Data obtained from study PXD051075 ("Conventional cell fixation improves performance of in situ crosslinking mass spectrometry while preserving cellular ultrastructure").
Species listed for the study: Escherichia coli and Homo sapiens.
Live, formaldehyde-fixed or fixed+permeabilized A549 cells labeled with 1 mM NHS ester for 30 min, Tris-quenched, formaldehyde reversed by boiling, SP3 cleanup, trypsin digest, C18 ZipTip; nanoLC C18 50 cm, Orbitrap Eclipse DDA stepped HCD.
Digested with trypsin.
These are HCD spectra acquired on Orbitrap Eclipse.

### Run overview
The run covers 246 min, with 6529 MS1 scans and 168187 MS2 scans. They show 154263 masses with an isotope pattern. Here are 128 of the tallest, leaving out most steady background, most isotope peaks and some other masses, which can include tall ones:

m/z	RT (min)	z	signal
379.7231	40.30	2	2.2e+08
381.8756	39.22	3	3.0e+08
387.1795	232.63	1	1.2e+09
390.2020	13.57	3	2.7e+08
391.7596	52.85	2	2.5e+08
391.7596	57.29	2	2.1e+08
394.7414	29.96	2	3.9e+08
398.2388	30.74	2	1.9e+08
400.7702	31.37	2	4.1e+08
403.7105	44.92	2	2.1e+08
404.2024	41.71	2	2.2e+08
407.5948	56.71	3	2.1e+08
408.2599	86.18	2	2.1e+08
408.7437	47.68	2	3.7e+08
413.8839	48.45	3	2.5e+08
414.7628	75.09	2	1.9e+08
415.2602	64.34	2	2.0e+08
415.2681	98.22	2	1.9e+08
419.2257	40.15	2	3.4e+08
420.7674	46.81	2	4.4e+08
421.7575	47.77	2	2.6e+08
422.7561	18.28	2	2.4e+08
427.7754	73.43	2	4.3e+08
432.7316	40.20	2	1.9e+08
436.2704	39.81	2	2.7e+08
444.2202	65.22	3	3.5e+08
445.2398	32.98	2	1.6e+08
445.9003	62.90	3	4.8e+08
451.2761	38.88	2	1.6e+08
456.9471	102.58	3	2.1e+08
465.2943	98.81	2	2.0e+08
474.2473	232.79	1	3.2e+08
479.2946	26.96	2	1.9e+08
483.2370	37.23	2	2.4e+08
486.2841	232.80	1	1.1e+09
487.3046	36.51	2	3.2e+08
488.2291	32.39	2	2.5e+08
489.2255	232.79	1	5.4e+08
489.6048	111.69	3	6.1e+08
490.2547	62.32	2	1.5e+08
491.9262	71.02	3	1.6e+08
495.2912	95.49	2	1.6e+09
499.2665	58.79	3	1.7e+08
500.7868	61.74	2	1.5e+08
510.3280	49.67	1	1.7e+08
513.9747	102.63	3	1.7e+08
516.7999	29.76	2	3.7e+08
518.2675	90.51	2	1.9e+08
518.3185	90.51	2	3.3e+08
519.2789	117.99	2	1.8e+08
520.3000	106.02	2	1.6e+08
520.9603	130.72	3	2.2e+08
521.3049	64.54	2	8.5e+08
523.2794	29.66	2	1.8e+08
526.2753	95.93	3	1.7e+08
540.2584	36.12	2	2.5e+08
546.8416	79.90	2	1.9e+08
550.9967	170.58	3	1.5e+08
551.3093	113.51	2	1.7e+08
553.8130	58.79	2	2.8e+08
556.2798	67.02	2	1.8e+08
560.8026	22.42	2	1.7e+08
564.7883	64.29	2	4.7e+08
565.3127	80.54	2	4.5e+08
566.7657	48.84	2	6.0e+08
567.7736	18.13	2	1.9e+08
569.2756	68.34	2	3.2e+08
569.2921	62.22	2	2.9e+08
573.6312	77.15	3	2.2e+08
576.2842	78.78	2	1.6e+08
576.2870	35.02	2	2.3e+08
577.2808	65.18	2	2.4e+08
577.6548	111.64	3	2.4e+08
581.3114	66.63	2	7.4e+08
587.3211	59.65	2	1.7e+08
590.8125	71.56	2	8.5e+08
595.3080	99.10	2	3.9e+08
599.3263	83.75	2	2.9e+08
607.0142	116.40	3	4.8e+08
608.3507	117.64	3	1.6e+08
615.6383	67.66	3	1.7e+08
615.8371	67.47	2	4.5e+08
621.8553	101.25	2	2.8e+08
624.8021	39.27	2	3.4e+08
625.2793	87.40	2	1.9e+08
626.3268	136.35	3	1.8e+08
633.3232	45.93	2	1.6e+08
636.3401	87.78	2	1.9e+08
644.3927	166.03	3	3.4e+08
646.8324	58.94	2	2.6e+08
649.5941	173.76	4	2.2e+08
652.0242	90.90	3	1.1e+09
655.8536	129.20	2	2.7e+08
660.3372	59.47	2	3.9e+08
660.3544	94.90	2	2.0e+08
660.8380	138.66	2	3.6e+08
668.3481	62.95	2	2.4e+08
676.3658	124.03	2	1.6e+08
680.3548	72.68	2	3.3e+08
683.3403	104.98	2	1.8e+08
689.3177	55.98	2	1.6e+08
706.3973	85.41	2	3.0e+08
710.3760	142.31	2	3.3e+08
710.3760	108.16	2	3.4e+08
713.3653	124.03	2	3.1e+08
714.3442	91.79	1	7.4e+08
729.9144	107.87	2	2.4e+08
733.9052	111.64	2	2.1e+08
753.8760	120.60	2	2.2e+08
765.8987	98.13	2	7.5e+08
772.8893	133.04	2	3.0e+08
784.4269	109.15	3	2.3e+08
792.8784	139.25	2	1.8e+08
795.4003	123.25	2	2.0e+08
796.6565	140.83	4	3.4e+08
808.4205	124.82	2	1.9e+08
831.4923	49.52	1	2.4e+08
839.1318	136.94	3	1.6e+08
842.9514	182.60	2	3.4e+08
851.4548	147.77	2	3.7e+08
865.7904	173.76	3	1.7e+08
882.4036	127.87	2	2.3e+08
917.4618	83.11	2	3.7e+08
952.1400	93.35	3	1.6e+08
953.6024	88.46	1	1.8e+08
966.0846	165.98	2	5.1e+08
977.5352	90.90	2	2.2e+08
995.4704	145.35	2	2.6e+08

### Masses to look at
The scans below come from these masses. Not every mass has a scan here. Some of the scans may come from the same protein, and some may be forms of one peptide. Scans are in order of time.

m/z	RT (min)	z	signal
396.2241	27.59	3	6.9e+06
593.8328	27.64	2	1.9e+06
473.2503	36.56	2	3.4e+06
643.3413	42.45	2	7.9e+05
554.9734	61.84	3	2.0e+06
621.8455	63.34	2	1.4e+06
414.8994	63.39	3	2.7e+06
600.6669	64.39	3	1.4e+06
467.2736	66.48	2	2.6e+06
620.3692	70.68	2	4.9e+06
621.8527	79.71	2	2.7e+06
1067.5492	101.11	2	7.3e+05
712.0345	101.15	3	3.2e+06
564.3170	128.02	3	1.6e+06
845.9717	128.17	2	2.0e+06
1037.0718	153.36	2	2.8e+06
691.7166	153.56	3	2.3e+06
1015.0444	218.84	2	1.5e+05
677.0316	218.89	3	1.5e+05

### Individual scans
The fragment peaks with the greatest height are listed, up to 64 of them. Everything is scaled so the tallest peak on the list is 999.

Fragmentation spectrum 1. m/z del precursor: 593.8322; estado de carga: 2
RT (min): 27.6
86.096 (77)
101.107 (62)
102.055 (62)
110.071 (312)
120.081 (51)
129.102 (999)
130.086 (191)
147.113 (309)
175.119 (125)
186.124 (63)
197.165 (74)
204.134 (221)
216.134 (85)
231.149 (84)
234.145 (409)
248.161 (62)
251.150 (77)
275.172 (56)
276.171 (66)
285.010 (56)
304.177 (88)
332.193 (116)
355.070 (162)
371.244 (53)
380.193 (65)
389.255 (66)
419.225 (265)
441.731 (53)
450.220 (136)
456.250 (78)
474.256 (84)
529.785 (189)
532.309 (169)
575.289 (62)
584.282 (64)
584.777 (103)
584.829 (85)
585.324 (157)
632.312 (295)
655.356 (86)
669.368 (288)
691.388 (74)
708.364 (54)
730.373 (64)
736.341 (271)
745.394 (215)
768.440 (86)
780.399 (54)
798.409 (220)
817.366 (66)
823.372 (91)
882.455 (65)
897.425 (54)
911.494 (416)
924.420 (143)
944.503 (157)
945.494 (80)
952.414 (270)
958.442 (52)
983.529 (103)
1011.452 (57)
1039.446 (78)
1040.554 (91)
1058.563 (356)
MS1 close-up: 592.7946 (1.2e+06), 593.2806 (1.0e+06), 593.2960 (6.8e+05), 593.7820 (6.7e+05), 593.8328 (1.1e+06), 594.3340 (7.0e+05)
Marked peaks: 86.096 (immonium L/I), 101.107 (a1), 102.055 (immonium E), 110.071 (immonium H), 120.081 (immonium F), 129.102 (y1-H2O), 130.086 (y1-NH3), 147.113 (y1), 186.124 (y2-H2O), 204.134 (y2), 251.150 (internal HL), 275.172 (y3), 276.171 (b2), 332.193 (y4), 371.244 (b3-H2O), 380.193 (internal LEH), 389.255 (b3), 419.225 (y5), 456.250 (y9^2), 529.785 (y10^2), 532.309 (y6), 584.829 (p-H2O^2), 585.324 (p-NH3^2), 655.356 (b5), 669.368 (y7), 768.440 (b6), 780.399 (y8-H2O), 798.409 (y8), 911.494 (y9), 983.529 (b9), 1040.554 (b10), 1058.563 (y10)
Peptide call: KFLEHLSGAGK (99%)
Source protein: ATP-dependent 6-phosphofructokinase, platelet type (PFKP, Q01813)
Probably co-isolated: RFPGYDSESK, 2+, precursor 593.28. Ions: 234.145 (y2), 304.177 (b2), 450.220 (y4), 736.341 (b6), 823.372 (b7), 952.414 (b8), 1039.446 (b9)

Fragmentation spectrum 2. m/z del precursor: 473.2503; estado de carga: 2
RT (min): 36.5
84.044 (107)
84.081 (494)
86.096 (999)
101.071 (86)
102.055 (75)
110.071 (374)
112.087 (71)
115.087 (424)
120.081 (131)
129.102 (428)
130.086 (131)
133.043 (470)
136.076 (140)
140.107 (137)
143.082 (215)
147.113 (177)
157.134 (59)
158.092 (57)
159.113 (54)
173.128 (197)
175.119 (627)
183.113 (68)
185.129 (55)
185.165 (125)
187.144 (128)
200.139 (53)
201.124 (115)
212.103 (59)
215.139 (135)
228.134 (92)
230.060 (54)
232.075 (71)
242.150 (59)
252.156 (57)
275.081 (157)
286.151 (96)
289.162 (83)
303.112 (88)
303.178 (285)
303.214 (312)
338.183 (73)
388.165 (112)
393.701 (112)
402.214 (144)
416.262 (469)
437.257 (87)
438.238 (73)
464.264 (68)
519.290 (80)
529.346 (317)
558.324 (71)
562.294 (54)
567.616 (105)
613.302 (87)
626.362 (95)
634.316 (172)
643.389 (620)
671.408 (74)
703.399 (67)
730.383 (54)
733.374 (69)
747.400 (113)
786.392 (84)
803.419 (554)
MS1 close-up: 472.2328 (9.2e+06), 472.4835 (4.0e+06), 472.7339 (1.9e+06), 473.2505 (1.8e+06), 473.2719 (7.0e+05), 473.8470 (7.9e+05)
Marked peaks: 84.044 (immonium Q-NH3), 86.096 (immonium L/I), 101.071 (immonium Q), 112.087 (immonium R-NH3), 115.087 (a2), 133.043 (immonium C(cam)), 143.082 (b2), 158.092 (y1-NH3), 175.119 (y1), 200.139 (internal NL-CO), 228.134 (internal NL), 232.075 (internal AC(+57.02)), 242.150 (internal LQ), 275.081 (internal C(+57.02)N), 286.151 (y2-NH3), 303.112 (b3), 303.178 (y2), 388.165 (internal C(+57.02)NL), 393.701 (y6-NH3^2), 402.214 (y6^2), 416.262 (y3), 529.346 (y4), 626.362 (y5-NH3), 643.389 (y5), 786.392 (y6-NH3), 803.419 (y6)
Peptide call: AAC(+57.02)NLLQR (99%)
Source protein: ATP-dependent 6-phosphofructokinase, platelet type (PFKP, Q01813)

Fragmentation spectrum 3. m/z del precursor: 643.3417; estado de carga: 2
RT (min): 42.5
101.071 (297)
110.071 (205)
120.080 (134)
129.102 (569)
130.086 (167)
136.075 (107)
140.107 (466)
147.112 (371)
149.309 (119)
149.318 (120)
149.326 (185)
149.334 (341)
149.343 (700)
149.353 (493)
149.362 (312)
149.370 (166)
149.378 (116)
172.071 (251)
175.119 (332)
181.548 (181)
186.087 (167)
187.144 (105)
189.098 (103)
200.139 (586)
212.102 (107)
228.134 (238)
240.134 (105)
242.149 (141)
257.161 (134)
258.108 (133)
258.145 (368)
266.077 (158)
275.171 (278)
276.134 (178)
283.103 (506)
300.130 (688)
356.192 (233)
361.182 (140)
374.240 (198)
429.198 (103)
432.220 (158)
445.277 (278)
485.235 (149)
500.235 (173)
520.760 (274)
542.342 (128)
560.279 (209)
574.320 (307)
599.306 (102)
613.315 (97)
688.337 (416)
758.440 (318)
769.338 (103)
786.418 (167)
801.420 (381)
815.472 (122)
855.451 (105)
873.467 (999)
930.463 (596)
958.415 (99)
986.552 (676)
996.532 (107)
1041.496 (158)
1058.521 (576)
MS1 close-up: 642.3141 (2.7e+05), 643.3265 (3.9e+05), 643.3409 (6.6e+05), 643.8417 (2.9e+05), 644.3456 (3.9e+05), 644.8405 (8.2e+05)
Marked peaks: 101.071 (immonium Q), 129.102 (y1-H2O), 130.086 (y1-NH3), 147.112 (y1), 172.071 (b2), 257.161 (y2-H2O), 258.145 (y2-NH3), 275.171 (y2), 283.103 (b3-NH3), 300.130 (b3), 374.240 (y3), 429.198 (internal DK(+56.03)E), 445.277 (y4), 500.235 (internal DK(+56.03)EA), 574.320 (y5), 758.440 (y6), 855.451 (y7-H2O), 873.467 (y7), 986.552 (y8)
Peptide call: NGQIDK(+56.03)EAVQK (90%)
Source protein: ATP-dependent 6-phosphofructokinase, platelet type (PFKP, Q01813)

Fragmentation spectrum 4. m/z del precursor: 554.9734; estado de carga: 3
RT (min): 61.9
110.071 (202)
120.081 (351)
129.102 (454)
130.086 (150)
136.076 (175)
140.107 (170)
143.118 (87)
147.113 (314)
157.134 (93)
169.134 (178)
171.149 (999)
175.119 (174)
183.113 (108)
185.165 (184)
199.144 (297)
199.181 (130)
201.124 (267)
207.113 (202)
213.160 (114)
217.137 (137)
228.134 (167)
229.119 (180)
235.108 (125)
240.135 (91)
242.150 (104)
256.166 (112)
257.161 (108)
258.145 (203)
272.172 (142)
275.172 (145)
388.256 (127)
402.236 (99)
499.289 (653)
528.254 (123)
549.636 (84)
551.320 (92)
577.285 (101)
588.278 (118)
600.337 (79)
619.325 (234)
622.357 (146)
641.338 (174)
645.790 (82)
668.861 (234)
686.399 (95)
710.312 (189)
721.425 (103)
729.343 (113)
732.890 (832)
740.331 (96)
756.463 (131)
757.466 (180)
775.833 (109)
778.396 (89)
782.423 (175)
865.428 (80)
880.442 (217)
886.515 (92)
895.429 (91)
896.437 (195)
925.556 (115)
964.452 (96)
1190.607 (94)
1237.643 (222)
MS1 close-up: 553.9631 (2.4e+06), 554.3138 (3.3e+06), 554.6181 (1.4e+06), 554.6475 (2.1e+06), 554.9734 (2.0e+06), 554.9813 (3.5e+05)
Marked peaks: 129.102 (y1-H2O), 130.086 (y1-NH3), 136.076 (immonium Y), 147.113 (y1), 171.149 (a2), 199.144 (b2), 228.134 (internal VGA), 256.166 (b3), 257.161 (y2-H2O), 258.145 (y2-NH3), 275.172 (y2), 388.256 (y3), 551.320 (y4), 619.325 (y11^2), 622.357 (y5), 668.861 (y12^2), 721.425 (y6), 732.890 (y14^2), 782.423 (y15^2), 1237.643 (y11)
Peptide call: VVGAVGSDEKVAYLQK (99%)
Source protein: Prostaglandin reductase 1 (PTGR1, Q14914)

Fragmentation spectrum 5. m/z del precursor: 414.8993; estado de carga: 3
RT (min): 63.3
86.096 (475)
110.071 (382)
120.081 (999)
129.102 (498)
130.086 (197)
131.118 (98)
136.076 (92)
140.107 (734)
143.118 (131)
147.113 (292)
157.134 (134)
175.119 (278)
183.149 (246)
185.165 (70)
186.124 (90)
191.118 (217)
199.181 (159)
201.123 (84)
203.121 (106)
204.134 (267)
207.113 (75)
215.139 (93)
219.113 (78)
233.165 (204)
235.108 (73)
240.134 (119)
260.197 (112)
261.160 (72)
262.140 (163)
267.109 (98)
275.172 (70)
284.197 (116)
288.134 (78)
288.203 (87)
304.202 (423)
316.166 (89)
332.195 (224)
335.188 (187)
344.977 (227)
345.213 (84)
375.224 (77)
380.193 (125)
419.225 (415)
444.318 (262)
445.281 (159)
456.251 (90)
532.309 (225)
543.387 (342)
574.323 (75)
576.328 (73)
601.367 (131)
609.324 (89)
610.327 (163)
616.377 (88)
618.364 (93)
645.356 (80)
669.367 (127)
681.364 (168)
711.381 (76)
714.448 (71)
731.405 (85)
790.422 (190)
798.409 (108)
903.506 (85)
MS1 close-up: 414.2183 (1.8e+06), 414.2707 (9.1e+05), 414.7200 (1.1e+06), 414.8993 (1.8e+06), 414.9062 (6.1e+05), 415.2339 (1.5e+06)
Against scan 1, the neutral mass is about 56.03 Da heavier. The peaks in common include scan 1's y1, y2, y3, y5, y6, y7 and y8. Shifted by that mass: that scan's b2 to 332.195, b3 to 445.281, b5 to 711.381.
Marked peaks: 86.096 (immonium L/I), 110.071 (immonium H), 120.081 (immonium F), 129.102 (y1-H2O), 130.086 (y1-NH3), 147.113 (y1), 157.134 (a1), 186.124 (y2-H2O), 201.123 (internal LS), 204.134 (y2), 233.165 (internal FL-CO), 261.160 (internal FL), 267.109 (internal EH), 275.172 (y3), 304.202 (a2), 332.195 (b2), 335.188 (y7^2), 380.193 (internal LEH), 419.225 (y5), 445.281 (b3), 456.251 (b7^2), 532.309 (y6), 574.323 (b4), 669.367 (y7), 711.381 (b5), 798.409 (y8)
Peptide call: K(+56.03)FLEHLSGAGK (85%)
Source protein: ATP-dependent 6-phosphofructokinase, platelet type (PFKP, Q01813)

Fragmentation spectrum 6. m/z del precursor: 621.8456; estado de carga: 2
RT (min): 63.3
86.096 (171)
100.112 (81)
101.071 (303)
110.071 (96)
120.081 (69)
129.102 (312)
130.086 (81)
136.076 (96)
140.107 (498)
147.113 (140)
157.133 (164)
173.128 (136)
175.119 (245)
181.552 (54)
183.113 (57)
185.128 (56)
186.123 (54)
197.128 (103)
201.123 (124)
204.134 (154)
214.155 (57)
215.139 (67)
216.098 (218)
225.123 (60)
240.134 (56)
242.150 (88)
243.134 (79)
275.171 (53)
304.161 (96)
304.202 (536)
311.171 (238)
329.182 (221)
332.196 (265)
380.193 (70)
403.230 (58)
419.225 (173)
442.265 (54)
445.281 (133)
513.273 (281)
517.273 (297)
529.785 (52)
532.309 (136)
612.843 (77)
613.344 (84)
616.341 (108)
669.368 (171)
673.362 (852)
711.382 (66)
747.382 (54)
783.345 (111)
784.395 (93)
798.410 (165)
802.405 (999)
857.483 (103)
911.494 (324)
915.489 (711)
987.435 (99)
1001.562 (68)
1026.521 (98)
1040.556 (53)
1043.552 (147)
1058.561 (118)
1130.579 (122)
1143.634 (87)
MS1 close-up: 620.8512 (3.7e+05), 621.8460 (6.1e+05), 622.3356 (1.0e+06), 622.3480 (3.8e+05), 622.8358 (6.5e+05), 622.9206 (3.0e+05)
Same neutral mass as scan 5, at another charge and at about the same time. Shared peaks include scan 5's b5, y1, y2, y3, y5, y6, y7 and y8.
Marked peaks: 86.096 (immonium L/I), 110.071 (immonium H), 120.081 (immonium F), 129.102 (y1-H2O), 130.086 (y1-NH3), 147.113 (y1), 157.133 (a1), 186.123 (y2-H2O), 204.134 (y2), 216.098 (internal SGA), 275.171 (y3), 304.202 (a2), 329.182 (internal LSGA), 332.196 (b2), 380.193 (internal LEH), 419.225 (y5), 445.281 (b3), 529.785 (y10^2), 532.309 (y6), 612.843 (p-H2O^2), 613.344 (p-H2O^2+i), 669.368 (y7), 711.382 (b5), 798.410 (y8), 911.494 (b7), 1040.556 (y10-H2O), 1058.561 (y10)
Peptide call: K(+56.03)FLEHLSGAGK (70%) / (+56.03)-KFLEHLSGAGK (20%)
Too few site-determining ions to place the modification firmly.
Source protein: ATP-dependent 6-phosphofructokinase, platelet type (PFKP, Q01813)

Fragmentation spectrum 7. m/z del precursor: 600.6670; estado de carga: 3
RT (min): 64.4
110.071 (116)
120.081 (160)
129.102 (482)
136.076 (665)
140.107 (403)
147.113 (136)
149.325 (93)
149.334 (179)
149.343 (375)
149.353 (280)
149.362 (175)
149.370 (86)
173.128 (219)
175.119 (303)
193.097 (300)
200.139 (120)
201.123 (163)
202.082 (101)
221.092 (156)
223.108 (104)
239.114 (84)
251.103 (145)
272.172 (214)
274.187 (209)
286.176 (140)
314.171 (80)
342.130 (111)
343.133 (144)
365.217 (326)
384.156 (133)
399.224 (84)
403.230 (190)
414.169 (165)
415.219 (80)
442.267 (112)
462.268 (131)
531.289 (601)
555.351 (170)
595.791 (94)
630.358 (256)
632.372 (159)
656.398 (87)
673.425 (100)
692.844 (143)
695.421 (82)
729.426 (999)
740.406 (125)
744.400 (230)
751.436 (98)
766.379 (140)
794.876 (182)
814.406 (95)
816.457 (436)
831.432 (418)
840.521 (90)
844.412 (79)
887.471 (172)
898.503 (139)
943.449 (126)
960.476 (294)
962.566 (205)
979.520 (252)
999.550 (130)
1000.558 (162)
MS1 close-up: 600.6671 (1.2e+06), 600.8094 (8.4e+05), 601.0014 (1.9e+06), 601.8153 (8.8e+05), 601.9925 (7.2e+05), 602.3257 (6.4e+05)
Marked peaks: 175.119 (y1), 200.139 (b2), 274.187 (y2), 403.230 (y3), 415.219 (internal TK(+56.03)E), 442.267 (b4), 531.289 (y4), 555.351 (b5), 630.358 (y5), 656.398 (b6), 744.400 (y6), 814.406 (y7-NH3), 831.432 (y7), 840.521 (b7), 943.449 (y8-NH3), 960.476 (y8)
Peptide call: AKEILTK(+56.03)ESNVQEVR (90%)
Source protein: Serine/threonine-protein phosphatase 2A catalytic subunit alpha isoform (PPP2CA, P67775) (or a close relative)

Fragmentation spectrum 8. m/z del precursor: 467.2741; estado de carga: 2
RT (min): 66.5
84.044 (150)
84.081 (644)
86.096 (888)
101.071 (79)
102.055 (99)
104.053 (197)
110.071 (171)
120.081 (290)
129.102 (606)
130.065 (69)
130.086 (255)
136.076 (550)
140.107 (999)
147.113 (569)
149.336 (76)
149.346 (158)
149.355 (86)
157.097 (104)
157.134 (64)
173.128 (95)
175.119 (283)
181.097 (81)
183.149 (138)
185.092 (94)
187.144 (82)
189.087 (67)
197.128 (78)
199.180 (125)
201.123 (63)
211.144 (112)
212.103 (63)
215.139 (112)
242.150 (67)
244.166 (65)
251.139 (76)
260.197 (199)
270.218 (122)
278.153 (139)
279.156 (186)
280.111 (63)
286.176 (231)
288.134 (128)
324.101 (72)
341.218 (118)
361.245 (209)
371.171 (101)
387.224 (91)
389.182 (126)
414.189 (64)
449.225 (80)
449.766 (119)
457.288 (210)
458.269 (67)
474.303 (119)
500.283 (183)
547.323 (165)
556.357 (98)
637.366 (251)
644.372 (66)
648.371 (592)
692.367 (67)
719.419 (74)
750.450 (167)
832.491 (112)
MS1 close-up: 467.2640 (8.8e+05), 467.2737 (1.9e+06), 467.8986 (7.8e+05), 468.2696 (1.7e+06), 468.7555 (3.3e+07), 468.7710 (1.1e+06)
Marked peaks: 84.081 (immonium K-NH3), 86.096 (immonium L/I), 129.102 (y1-H2O), 130.086 (y1-NH3), 147.113 (y1), 260.197 (y2), 278.153 (b4-H2O^2), 286.176 (b2), 361.245 (y3), 371.171 (internal TWT-H2O), 387.224 (b3), 389.182 (internal TWT), 458.269 (p-H2O^2), 547.323 (y4), 648.371 (y5), 832.491 (y6)
Peptide call: TK(+56.03)TWTLK (90%)
Source protein: Prostaglandin reductase 1 (PTGR1, Q14914)

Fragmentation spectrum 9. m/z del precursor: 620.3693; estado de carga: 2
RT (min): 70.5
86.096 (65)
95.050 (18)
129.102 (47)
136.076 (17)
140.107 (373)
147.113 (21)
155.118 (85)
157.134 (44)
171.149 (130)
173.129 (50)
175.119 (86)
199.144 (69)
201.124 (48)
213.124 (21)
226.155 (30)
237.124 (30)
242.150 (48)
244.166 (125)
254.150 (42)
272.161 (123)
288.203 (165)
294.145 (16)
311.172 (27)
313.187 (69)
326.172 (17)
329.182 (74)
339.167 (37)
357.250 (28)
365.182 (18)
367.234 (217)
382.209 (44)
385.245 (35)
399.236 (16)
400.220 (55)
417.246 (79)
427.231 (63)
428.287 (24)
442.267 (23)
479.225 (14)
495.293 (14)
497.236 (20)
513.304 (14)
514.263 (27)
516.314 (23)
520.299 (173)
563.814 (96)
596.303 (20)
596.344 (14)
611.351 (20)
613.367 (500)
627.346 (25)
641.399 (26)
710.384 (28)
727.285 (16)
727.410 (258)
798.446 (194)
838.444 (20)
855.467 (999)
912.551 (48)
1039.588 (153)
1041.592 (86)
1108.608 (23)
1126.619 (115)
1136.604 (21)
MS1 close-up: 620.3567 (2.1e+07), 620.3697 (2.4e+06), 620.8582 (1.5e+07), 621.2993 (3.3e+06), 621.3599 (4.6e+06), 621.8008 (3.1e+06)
Marked peaks: 86.096 (immonium L/I), 129.102 (y1-H2O), 147.113 (y1), 171.149 (a2), 199.144 (b2), 226.155 (y2-H2O), 244.166 (y2), 357.250 (y3), 428.287 (y4), 641.399 (y6), 912.551 (y8), 1041.592 (y9)
Peptide call: VVESK(+56.03)NVALPK (40%)
Source protein: Prostaglandin reductase 1 (PTGR1, Q14914), if the peptide is right

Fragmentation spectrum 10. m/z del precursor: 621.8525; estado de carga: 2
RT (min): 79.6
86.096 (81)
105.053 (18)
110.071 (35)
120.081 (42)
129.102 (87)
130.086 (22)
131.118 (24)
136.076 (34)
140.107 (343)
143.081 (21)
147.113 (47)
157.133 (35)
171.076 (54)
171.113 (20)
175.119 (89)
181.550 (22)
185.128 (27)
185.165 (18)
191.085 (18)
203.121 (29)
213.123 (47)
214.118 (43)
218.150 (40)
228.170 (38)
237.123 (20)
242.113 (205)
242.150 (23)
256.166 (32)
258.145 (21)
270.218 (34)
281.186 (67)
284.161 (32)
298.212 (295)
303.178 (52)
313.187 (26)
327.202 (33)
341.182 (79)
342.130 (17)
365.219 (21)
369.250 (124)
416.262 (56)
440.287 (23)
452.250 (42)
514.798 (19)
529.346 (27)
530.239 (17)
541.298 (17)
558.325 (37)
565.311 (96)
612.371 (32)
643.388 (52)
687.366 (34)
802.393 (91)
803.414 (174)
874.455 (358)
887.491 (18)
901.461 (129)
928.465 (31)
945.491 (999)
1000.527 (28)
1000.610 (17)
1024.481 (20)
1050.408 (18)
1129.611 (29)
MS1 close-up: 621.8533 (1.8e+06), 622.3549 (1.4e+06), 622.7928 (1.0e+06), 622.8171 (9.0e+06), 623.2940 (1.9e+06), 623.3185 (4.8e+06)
Against scan 2, this peptide measures about 297.20 Da heavier. Shared peaks include that scan's y1, y2, y3, y4, y5 and y6. Shifted by that mass: scan 2's b2 to 440.287 (b4 here).
Marked peaks: 86.096 (immonium L/I), 143.081 (internal AA), 175.119 (y1), 228.170 (internal K(+56.03)A-CO), 242.150 (internal LQ), 256.166 (internal K(+56.03)A), 270.218 (a2), 281.186 (b2-NH3), 298.212 (b2), 303.178 (y2), 327.202 (internal K(+56.03)AA), 369.250 (b3), 416.262 (y3), 440.287 (b4), 529.346 (y4), 565.311 (y9^2), 643.388 (y5), 803.414 (y6), 874.455 (y7), 928.465 (y8-NH3), 945.491 (y8), 1129.611 (y9)
Peptide call: LK(+56.03)AAC(+57.02)NLLQR (90%)
Source protein: ATP-dependent 6-phosphofructokinase, platelet type (PFKP, Q01813)

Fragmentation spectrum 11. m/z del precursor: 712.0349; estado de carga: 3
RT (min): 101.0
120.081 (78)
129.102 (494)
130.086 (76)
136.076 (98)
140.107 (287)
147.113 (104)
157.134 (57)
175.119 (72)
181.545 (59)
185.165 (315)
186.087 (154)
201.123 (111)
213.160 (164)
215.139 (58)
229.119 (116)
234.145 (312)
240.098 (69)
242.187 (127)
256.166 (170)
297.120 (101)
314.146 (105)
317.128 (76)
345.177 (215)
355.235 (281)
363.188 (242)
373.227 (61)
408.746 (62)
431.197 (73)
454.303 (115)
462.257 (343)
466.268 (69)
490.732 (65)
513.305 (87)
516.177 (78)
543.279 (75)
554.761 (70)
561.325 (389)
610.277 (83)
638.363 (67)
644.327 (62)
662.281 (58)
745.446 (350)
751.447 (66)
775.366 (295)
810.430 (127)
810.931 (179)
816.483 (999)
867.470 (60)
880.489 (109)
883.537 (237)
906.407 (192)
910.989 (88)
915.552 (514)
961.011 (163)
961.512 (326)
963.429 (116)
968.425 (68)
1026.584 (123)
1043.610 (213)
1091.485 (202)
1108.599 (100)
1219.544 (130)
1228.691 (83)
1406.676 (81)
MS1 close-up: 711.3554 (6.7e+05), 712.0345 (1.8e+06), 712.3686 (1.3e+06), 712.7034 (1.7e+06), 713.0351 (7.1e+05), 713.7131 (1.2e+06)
Marked peaks: 129.102 (y1-H2O), 130.086 (y1-NH3), 147.113 (y1), 186.087 (internal GQ), 201.123 (internal VE-CO), 229.119 (internal VE), 234.145 (y2), 242.187 (b2), 256.166 (internal AK(+56.03)), 314.146 (internal GQQ), 317.128 (internal MGQ), 345.177 (y3-H2O), 355.235 (internal VAK(+56.03)), 363.188 (y3), 373.227 (y6^2), 408.746 (y7^2), 454.303 (internal VAK(+56.03)V), 462.257 (y4), 513.305 (y9-H2O^2), 543.279 (b5), 561.325 (y5), 610.277 (b11^2), 644.327 (b6), 745.446 (y6), 775.366 (b7), 816.483 (y7), 906.407 (b8), 915.552 (y8), 963.429 (b9), 1026.584 (y9-NH3), 1043.610 (y9), 1091.485 (b10), 1219.544 (b11), 1228.691 (y11)
Peptide call: LKEGDTMMGQQVAK(+56.03)VVESK (90%)
Source protein: Prostaglandin reductase 1 (PTGR1, Q14914)

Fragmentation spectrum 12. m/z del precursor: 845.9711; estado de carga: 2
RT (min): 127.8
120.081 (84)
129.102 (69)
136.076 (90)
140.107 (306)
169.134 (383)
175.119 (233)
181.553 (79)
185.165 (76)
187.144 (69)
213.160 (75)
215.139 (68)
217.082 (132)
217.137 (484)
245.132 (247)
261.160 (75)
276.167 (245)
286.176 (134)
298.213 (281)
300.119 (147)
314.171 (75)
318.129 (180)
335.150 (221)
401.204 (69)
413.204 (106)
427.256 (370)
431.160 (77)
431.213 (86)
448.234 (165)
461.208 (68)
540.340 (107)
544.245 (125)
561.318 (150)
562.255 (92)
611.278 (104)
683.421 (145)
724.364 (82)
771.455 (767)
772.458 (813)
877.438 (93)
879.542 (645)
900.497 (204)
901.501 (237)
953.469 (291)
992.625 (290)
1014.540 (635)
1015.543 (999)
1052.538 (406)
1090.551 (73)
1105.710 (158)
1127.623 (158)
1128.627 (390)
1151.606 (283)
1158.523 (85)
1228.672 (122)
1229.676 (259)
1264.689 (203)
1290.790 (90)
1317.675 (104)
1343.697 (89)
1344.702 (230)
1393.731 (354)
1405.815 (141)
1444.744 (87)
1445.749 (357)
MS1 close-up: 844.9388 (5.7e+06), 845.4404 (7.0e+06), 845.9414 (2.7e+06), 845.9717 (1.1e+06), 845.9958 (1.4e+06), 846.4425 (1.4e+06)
Marked peaks: 136.076 (immonium Y), 175.119 (y1), 276.167 (y2), 298.213 (b2), 427.256 (b3), 540.340 (b4), 611.278 (y5), 724.364 (y6), 953.469 (y8), 1052.538 (y9), 1151.606 (y10), 1264.689 (y11), 1393.731 (y12)
Peptide call: IK(+56.03)ELVVTQLGYDTR (90%)
Source protein: ATP-dependent 6-phosphofructokinase, platelet type (PFKP, Q01813)

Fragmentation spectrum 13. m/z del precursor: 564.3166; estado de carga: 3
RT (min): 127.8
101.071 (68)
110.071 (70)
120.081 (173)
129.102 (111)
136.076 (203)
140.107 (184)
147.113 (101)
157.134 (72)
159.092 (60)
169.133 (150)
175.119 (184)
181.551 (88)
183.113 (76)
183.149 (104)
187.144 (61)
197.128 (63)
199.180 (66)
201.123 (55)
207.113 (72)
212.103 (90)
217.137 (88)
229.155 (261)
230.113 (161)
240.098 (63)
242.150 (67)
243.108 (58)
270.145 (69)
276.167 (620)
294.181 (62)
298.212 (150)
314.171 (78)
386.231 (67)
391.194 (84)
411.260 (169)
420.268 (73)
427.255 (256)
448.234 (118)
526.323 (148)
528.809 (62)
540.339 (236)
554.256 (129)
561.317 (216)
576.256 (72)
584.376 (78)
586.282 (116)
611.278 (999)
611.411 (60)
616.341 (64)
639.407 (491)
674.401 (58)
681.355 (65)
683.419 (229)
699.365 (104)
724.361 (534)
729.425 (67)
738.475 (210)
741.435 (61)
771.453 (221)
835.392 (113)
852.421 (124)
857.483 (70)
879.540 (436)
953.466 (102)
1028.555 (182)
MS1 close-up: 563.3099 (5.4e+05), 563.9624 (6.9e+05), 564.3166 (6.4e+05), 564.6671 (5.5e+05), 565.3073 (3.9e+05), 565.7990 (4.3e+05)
The same neutral mass as scan 12, at another charge and at about the same time. Recurring here: scan 12's b2, b3, b4, y1, y2, y5, y6 and y8.
Marked peaks: 101.071 (immonium Q), 136.076 (immonium Y), 175.119 (y1), 183.113 (internal VT-H2O), 201.123 (internal VT), 212.103 (internal TQ-H2O), 230.113 (internal TQ), 242.150 (internal QL), 276.167 (y2), 298.212 (b2), 314.171 (internal K(+56.03)E), 391.194 (y3), 411.260 (b7-H2O^2), 420.268 (b7^2), 427.255 (b3), 526.323 (internal K(+56.03)ELV), 540.339 (b4), 554.256 (y4), 611.278 (y5), 611.411 (a5), 639.407 (b5), 724.361 (y6), 738.475 (b6), 835.392 (y7-NH3), 852.421 (y7), 953.466 (y8)
Peptide call: IK(+56.03)ELVVTQLGYDTR (85%)
Source protein: ATP-dependent 6-phosphofructokinase, platelet type (PFKP, Q01813)

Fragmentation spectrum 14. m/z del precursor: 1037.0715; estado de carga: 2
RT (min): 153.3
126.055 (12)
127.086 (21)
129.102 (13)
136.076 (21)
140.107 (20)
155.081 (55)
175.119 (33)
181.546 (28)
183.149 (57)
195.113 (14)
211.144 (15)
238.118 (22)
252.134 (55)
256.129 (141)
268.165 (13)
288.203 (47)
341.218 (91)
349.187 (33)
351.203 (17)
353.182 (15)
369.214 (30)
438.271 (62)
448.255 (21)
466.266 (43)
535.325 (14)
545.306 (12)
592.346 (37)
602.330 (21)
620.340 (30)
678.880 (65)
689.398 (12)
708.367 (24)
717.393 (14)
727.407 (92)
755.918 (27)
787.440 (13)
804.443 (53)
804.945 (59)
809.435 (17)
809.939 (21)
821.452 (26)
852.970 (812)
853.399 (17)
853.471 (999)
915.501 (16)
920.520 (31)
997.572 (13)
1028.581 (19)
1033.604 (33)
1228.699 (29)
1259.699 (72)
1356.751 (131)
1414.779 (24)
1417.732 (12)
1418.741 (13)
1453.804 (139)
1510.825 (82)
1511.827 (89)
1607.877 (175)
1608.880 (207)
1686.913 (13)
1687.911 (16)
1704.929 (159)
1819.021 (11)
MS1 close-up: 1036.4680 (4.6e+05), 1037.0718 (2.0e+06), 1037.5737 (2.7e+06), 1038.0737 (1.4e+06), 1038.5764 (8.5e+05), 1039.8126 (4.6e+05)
Marked peaks: 127.086 (internal GP-CO), 136.076 (immonium Y), 155.081 (internal GP), 175.119 (y1), 183.149 (internal PL-CO), 195.113 (internal PP), 211.144 (internal PL), 238.118 (b3-H2O), 252.134 (internal PPG), 256.129 (b3), 268.165 (internal GPL), 288.203 (y2), 341.218 (a4), 349.187 (internal PPGP), 351.203 (b4-H2O), 369.214 (b4), 438.271 (a5), 448.255 (b5-H2O), 466.266 (b5), 545.306 (y4), 592.346 (a7), 602.330 (b7-H2O), 620.340 (b7), 678.880 (y11^2), 689.398 (a8), 708.367 (y5), 717.393 (b8), 727.407 (y12^2), 755.918 (y13^2), 804.443 (y14^2), 804.945 (y14^2+i), 821.452 (y6), 852.970 (y15^2), 853.471 (y15^2+i), 920.520 (y7), 1033.604 (y8), 1259.699 (y10), 1356.751 (y11), 1453.804 (y12), 1510.825 (y13), 1511.827 (y13+i), 1607.877 (y14), 1608.880 (y14+i), 1686.913 (y15-H2O), 1687.911 (y15-NH3), 1704.929 (y15)
Peptide call: TGPLPPGPPPEIVIYQELR (99%)
Source protein: Prostaglandin reductase 1 (PTGR1, Q14914)

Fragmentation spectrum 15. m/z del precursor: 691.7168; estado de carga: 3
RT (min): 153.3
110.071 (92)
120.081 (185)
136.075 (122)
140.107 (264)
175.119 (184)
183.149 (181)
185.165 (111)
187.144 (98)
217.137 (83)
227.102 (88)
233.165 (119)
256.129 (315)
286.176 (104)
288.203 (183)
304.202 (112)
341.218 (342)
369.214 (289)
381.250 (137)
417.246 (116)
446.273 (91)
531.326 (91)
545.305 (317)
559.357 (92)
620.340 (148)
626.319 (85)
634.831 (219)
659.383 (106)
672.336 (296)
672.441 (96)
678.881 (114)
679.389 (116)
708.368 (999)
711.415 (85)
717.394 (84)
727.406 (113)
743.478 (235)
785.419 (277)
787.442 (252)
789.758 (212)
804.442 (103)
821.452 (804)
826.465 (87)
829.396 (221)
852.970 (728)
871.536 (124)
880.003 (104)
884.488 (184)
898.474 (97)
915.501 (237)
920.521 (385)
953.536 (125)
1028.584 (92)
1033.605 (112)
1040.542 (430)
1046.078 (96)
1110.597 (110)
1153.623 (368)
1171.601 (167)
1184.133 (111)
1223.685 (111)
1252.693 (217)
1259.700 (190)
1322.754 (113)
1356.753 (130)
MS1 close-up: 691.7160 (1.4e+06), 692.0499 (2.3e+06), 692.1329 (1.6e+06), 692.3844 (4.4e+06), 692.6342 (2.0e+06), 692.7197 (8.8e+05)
The same neutral mass as scan 14, at another charge and at about the same time. Shared peaks include scan 14's y7, y8, y10, y11, y11^2, y12^2, y14^2 and y15^2.
Marked peaks: 136.075 (immonium Y), 175.119 (y1), 227.102 (internal PE), 256.129 (b3), 288.203 (y2), 341.218 (a4), 369.214 (b4), 417.246 (y3), 545.305 (y4), 620.340 (b7), 678.881 (y11^2), 708.368 (y5), 717.394 (b8), 727.406 (y12^2), 804.442 (y14^2), 821.452 (y6), 852.970 (y15^2), 920.521 (y7), 1033.605 (y8), 1040.542 (b11), 1153.623 (b12), 1252.693 (b13), 1259.700 (y10), 1356.753 (y11)
Peptide call: TGPLPPGPPPEIVIYQELR (99%)
Source protein: Prostaglandin reductase 1 (PTGR1, Q14914)

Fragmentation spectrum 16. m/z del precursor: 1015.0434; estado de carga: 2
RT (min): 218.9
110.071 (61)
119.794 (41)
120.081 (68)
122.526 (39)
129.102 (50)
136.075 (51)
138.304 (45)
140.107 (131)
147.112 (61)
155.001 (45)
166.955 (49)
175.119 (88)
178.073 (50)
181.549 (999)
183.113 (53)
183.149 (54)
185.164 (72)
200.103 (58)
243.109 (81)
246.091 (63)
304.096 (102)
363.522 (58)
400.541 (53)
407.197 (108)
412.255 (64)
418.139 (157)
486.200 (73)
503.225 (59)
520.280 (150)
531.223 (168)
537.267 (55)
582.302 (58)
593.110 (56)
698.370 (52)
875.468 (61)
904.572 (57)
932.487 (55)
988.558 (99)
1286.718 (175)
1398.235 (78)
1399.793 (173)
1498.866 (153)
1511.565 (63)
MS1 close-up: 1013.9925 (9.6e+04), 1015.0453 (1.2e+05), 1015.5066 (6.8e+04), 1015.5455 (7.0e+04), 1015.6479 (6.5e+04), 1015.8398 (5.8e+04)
Marked peaks: 129.102 (y1-H2O), 147.112 (y1), 304.096 (b3), 407.197 (y3), 412.255 (internal LNK(+56.03)), 418.139 (b4), 503.225 (a5), 520.280 (y4), 531.223 (b5), 875.468 (y7), 988.558 (y8), 1286.718 (y10), 1399.793 (y11), 1498.866 (y12)
Peptide call: DGMNIVLNK(+56.03)INQILMEK (90%)
Source protein: Integrator complex subunit 3 (INTS3, Q68E01)

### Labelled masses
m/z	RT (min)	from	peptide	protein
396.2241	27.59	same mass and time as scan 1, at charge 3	KFLEHLSGAGK	PFKP
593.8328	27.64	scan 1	KFLEHLSGAGK	PFKP
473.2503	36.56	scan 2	AAC(+57.02)NLLQR	PFKP
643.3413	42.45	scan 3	NGQIDK(+56.03)EAVQK	PFKP
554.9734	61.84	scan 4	VVGAVGSDEKVAYLQK	PTGR1
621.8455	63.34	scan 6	K(+56.03)FLEHLSGAGK (site uncertain)	PFKP
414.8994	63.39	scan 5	K(+56.03)FLEHLSGAGK	PFKP
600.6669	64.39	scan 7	AKEILTK(+56.03)ESNVQEVR	PPP2CA (or a close relative)
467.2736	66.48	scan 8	TK(+56.03)TWTLK	PTGR1
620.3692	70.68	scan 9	VVESK(+56.03)NVALPK (only a guess)	PTGR1, if the peptide is right
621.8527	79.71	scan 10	LK(+56.03)AAC(+57.02)NLLQR	PFKP
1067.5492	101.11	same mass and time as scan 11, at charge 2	LKEGDTMMGQQVAK(+56.03)VVESK	PTGR1
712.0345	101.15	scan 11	LKEGDTMMGQQVAK(+56.03)VVESK	PTGR1
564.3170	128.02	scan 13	IK(+56.03)ELVVTQLGYDTR	PFKP
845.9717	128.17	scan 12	IK(+56.03)ELVVTQLGYDTR	PFKP
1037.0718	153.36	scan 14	TGPLPPGPPPEIVIYQELR	PTGR1
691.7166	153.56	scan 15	TGPLPPGPPPEIVIYQELR	PTGR1
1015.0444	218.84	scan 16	DGMNIVLNK(+56.03)INQILMEK	INTS3
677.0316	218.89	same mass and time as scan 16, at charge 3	DGMNIVLNK(+56.03)INQILMEK	INTS3

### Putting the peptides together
- Scans 1, 2, 3, 5, 6, 10, 12 and 13: 5 peptides of ATP-dependent 6-phosphofructokinase, platelet type (PFKP, Q01813). These scans cover residues 15-25, 108-117, 151-161 and 288-301 of its 784 residues.
- Scans 4, 8, 11, 14 and 15: 4 peptides of Prostaglandin reductase 1 (PTGR1, Q14914). These scans cover residues 4-10, 57-75, 169-184 and 248-266 of its 329 residues. Scan 9 may belong here too.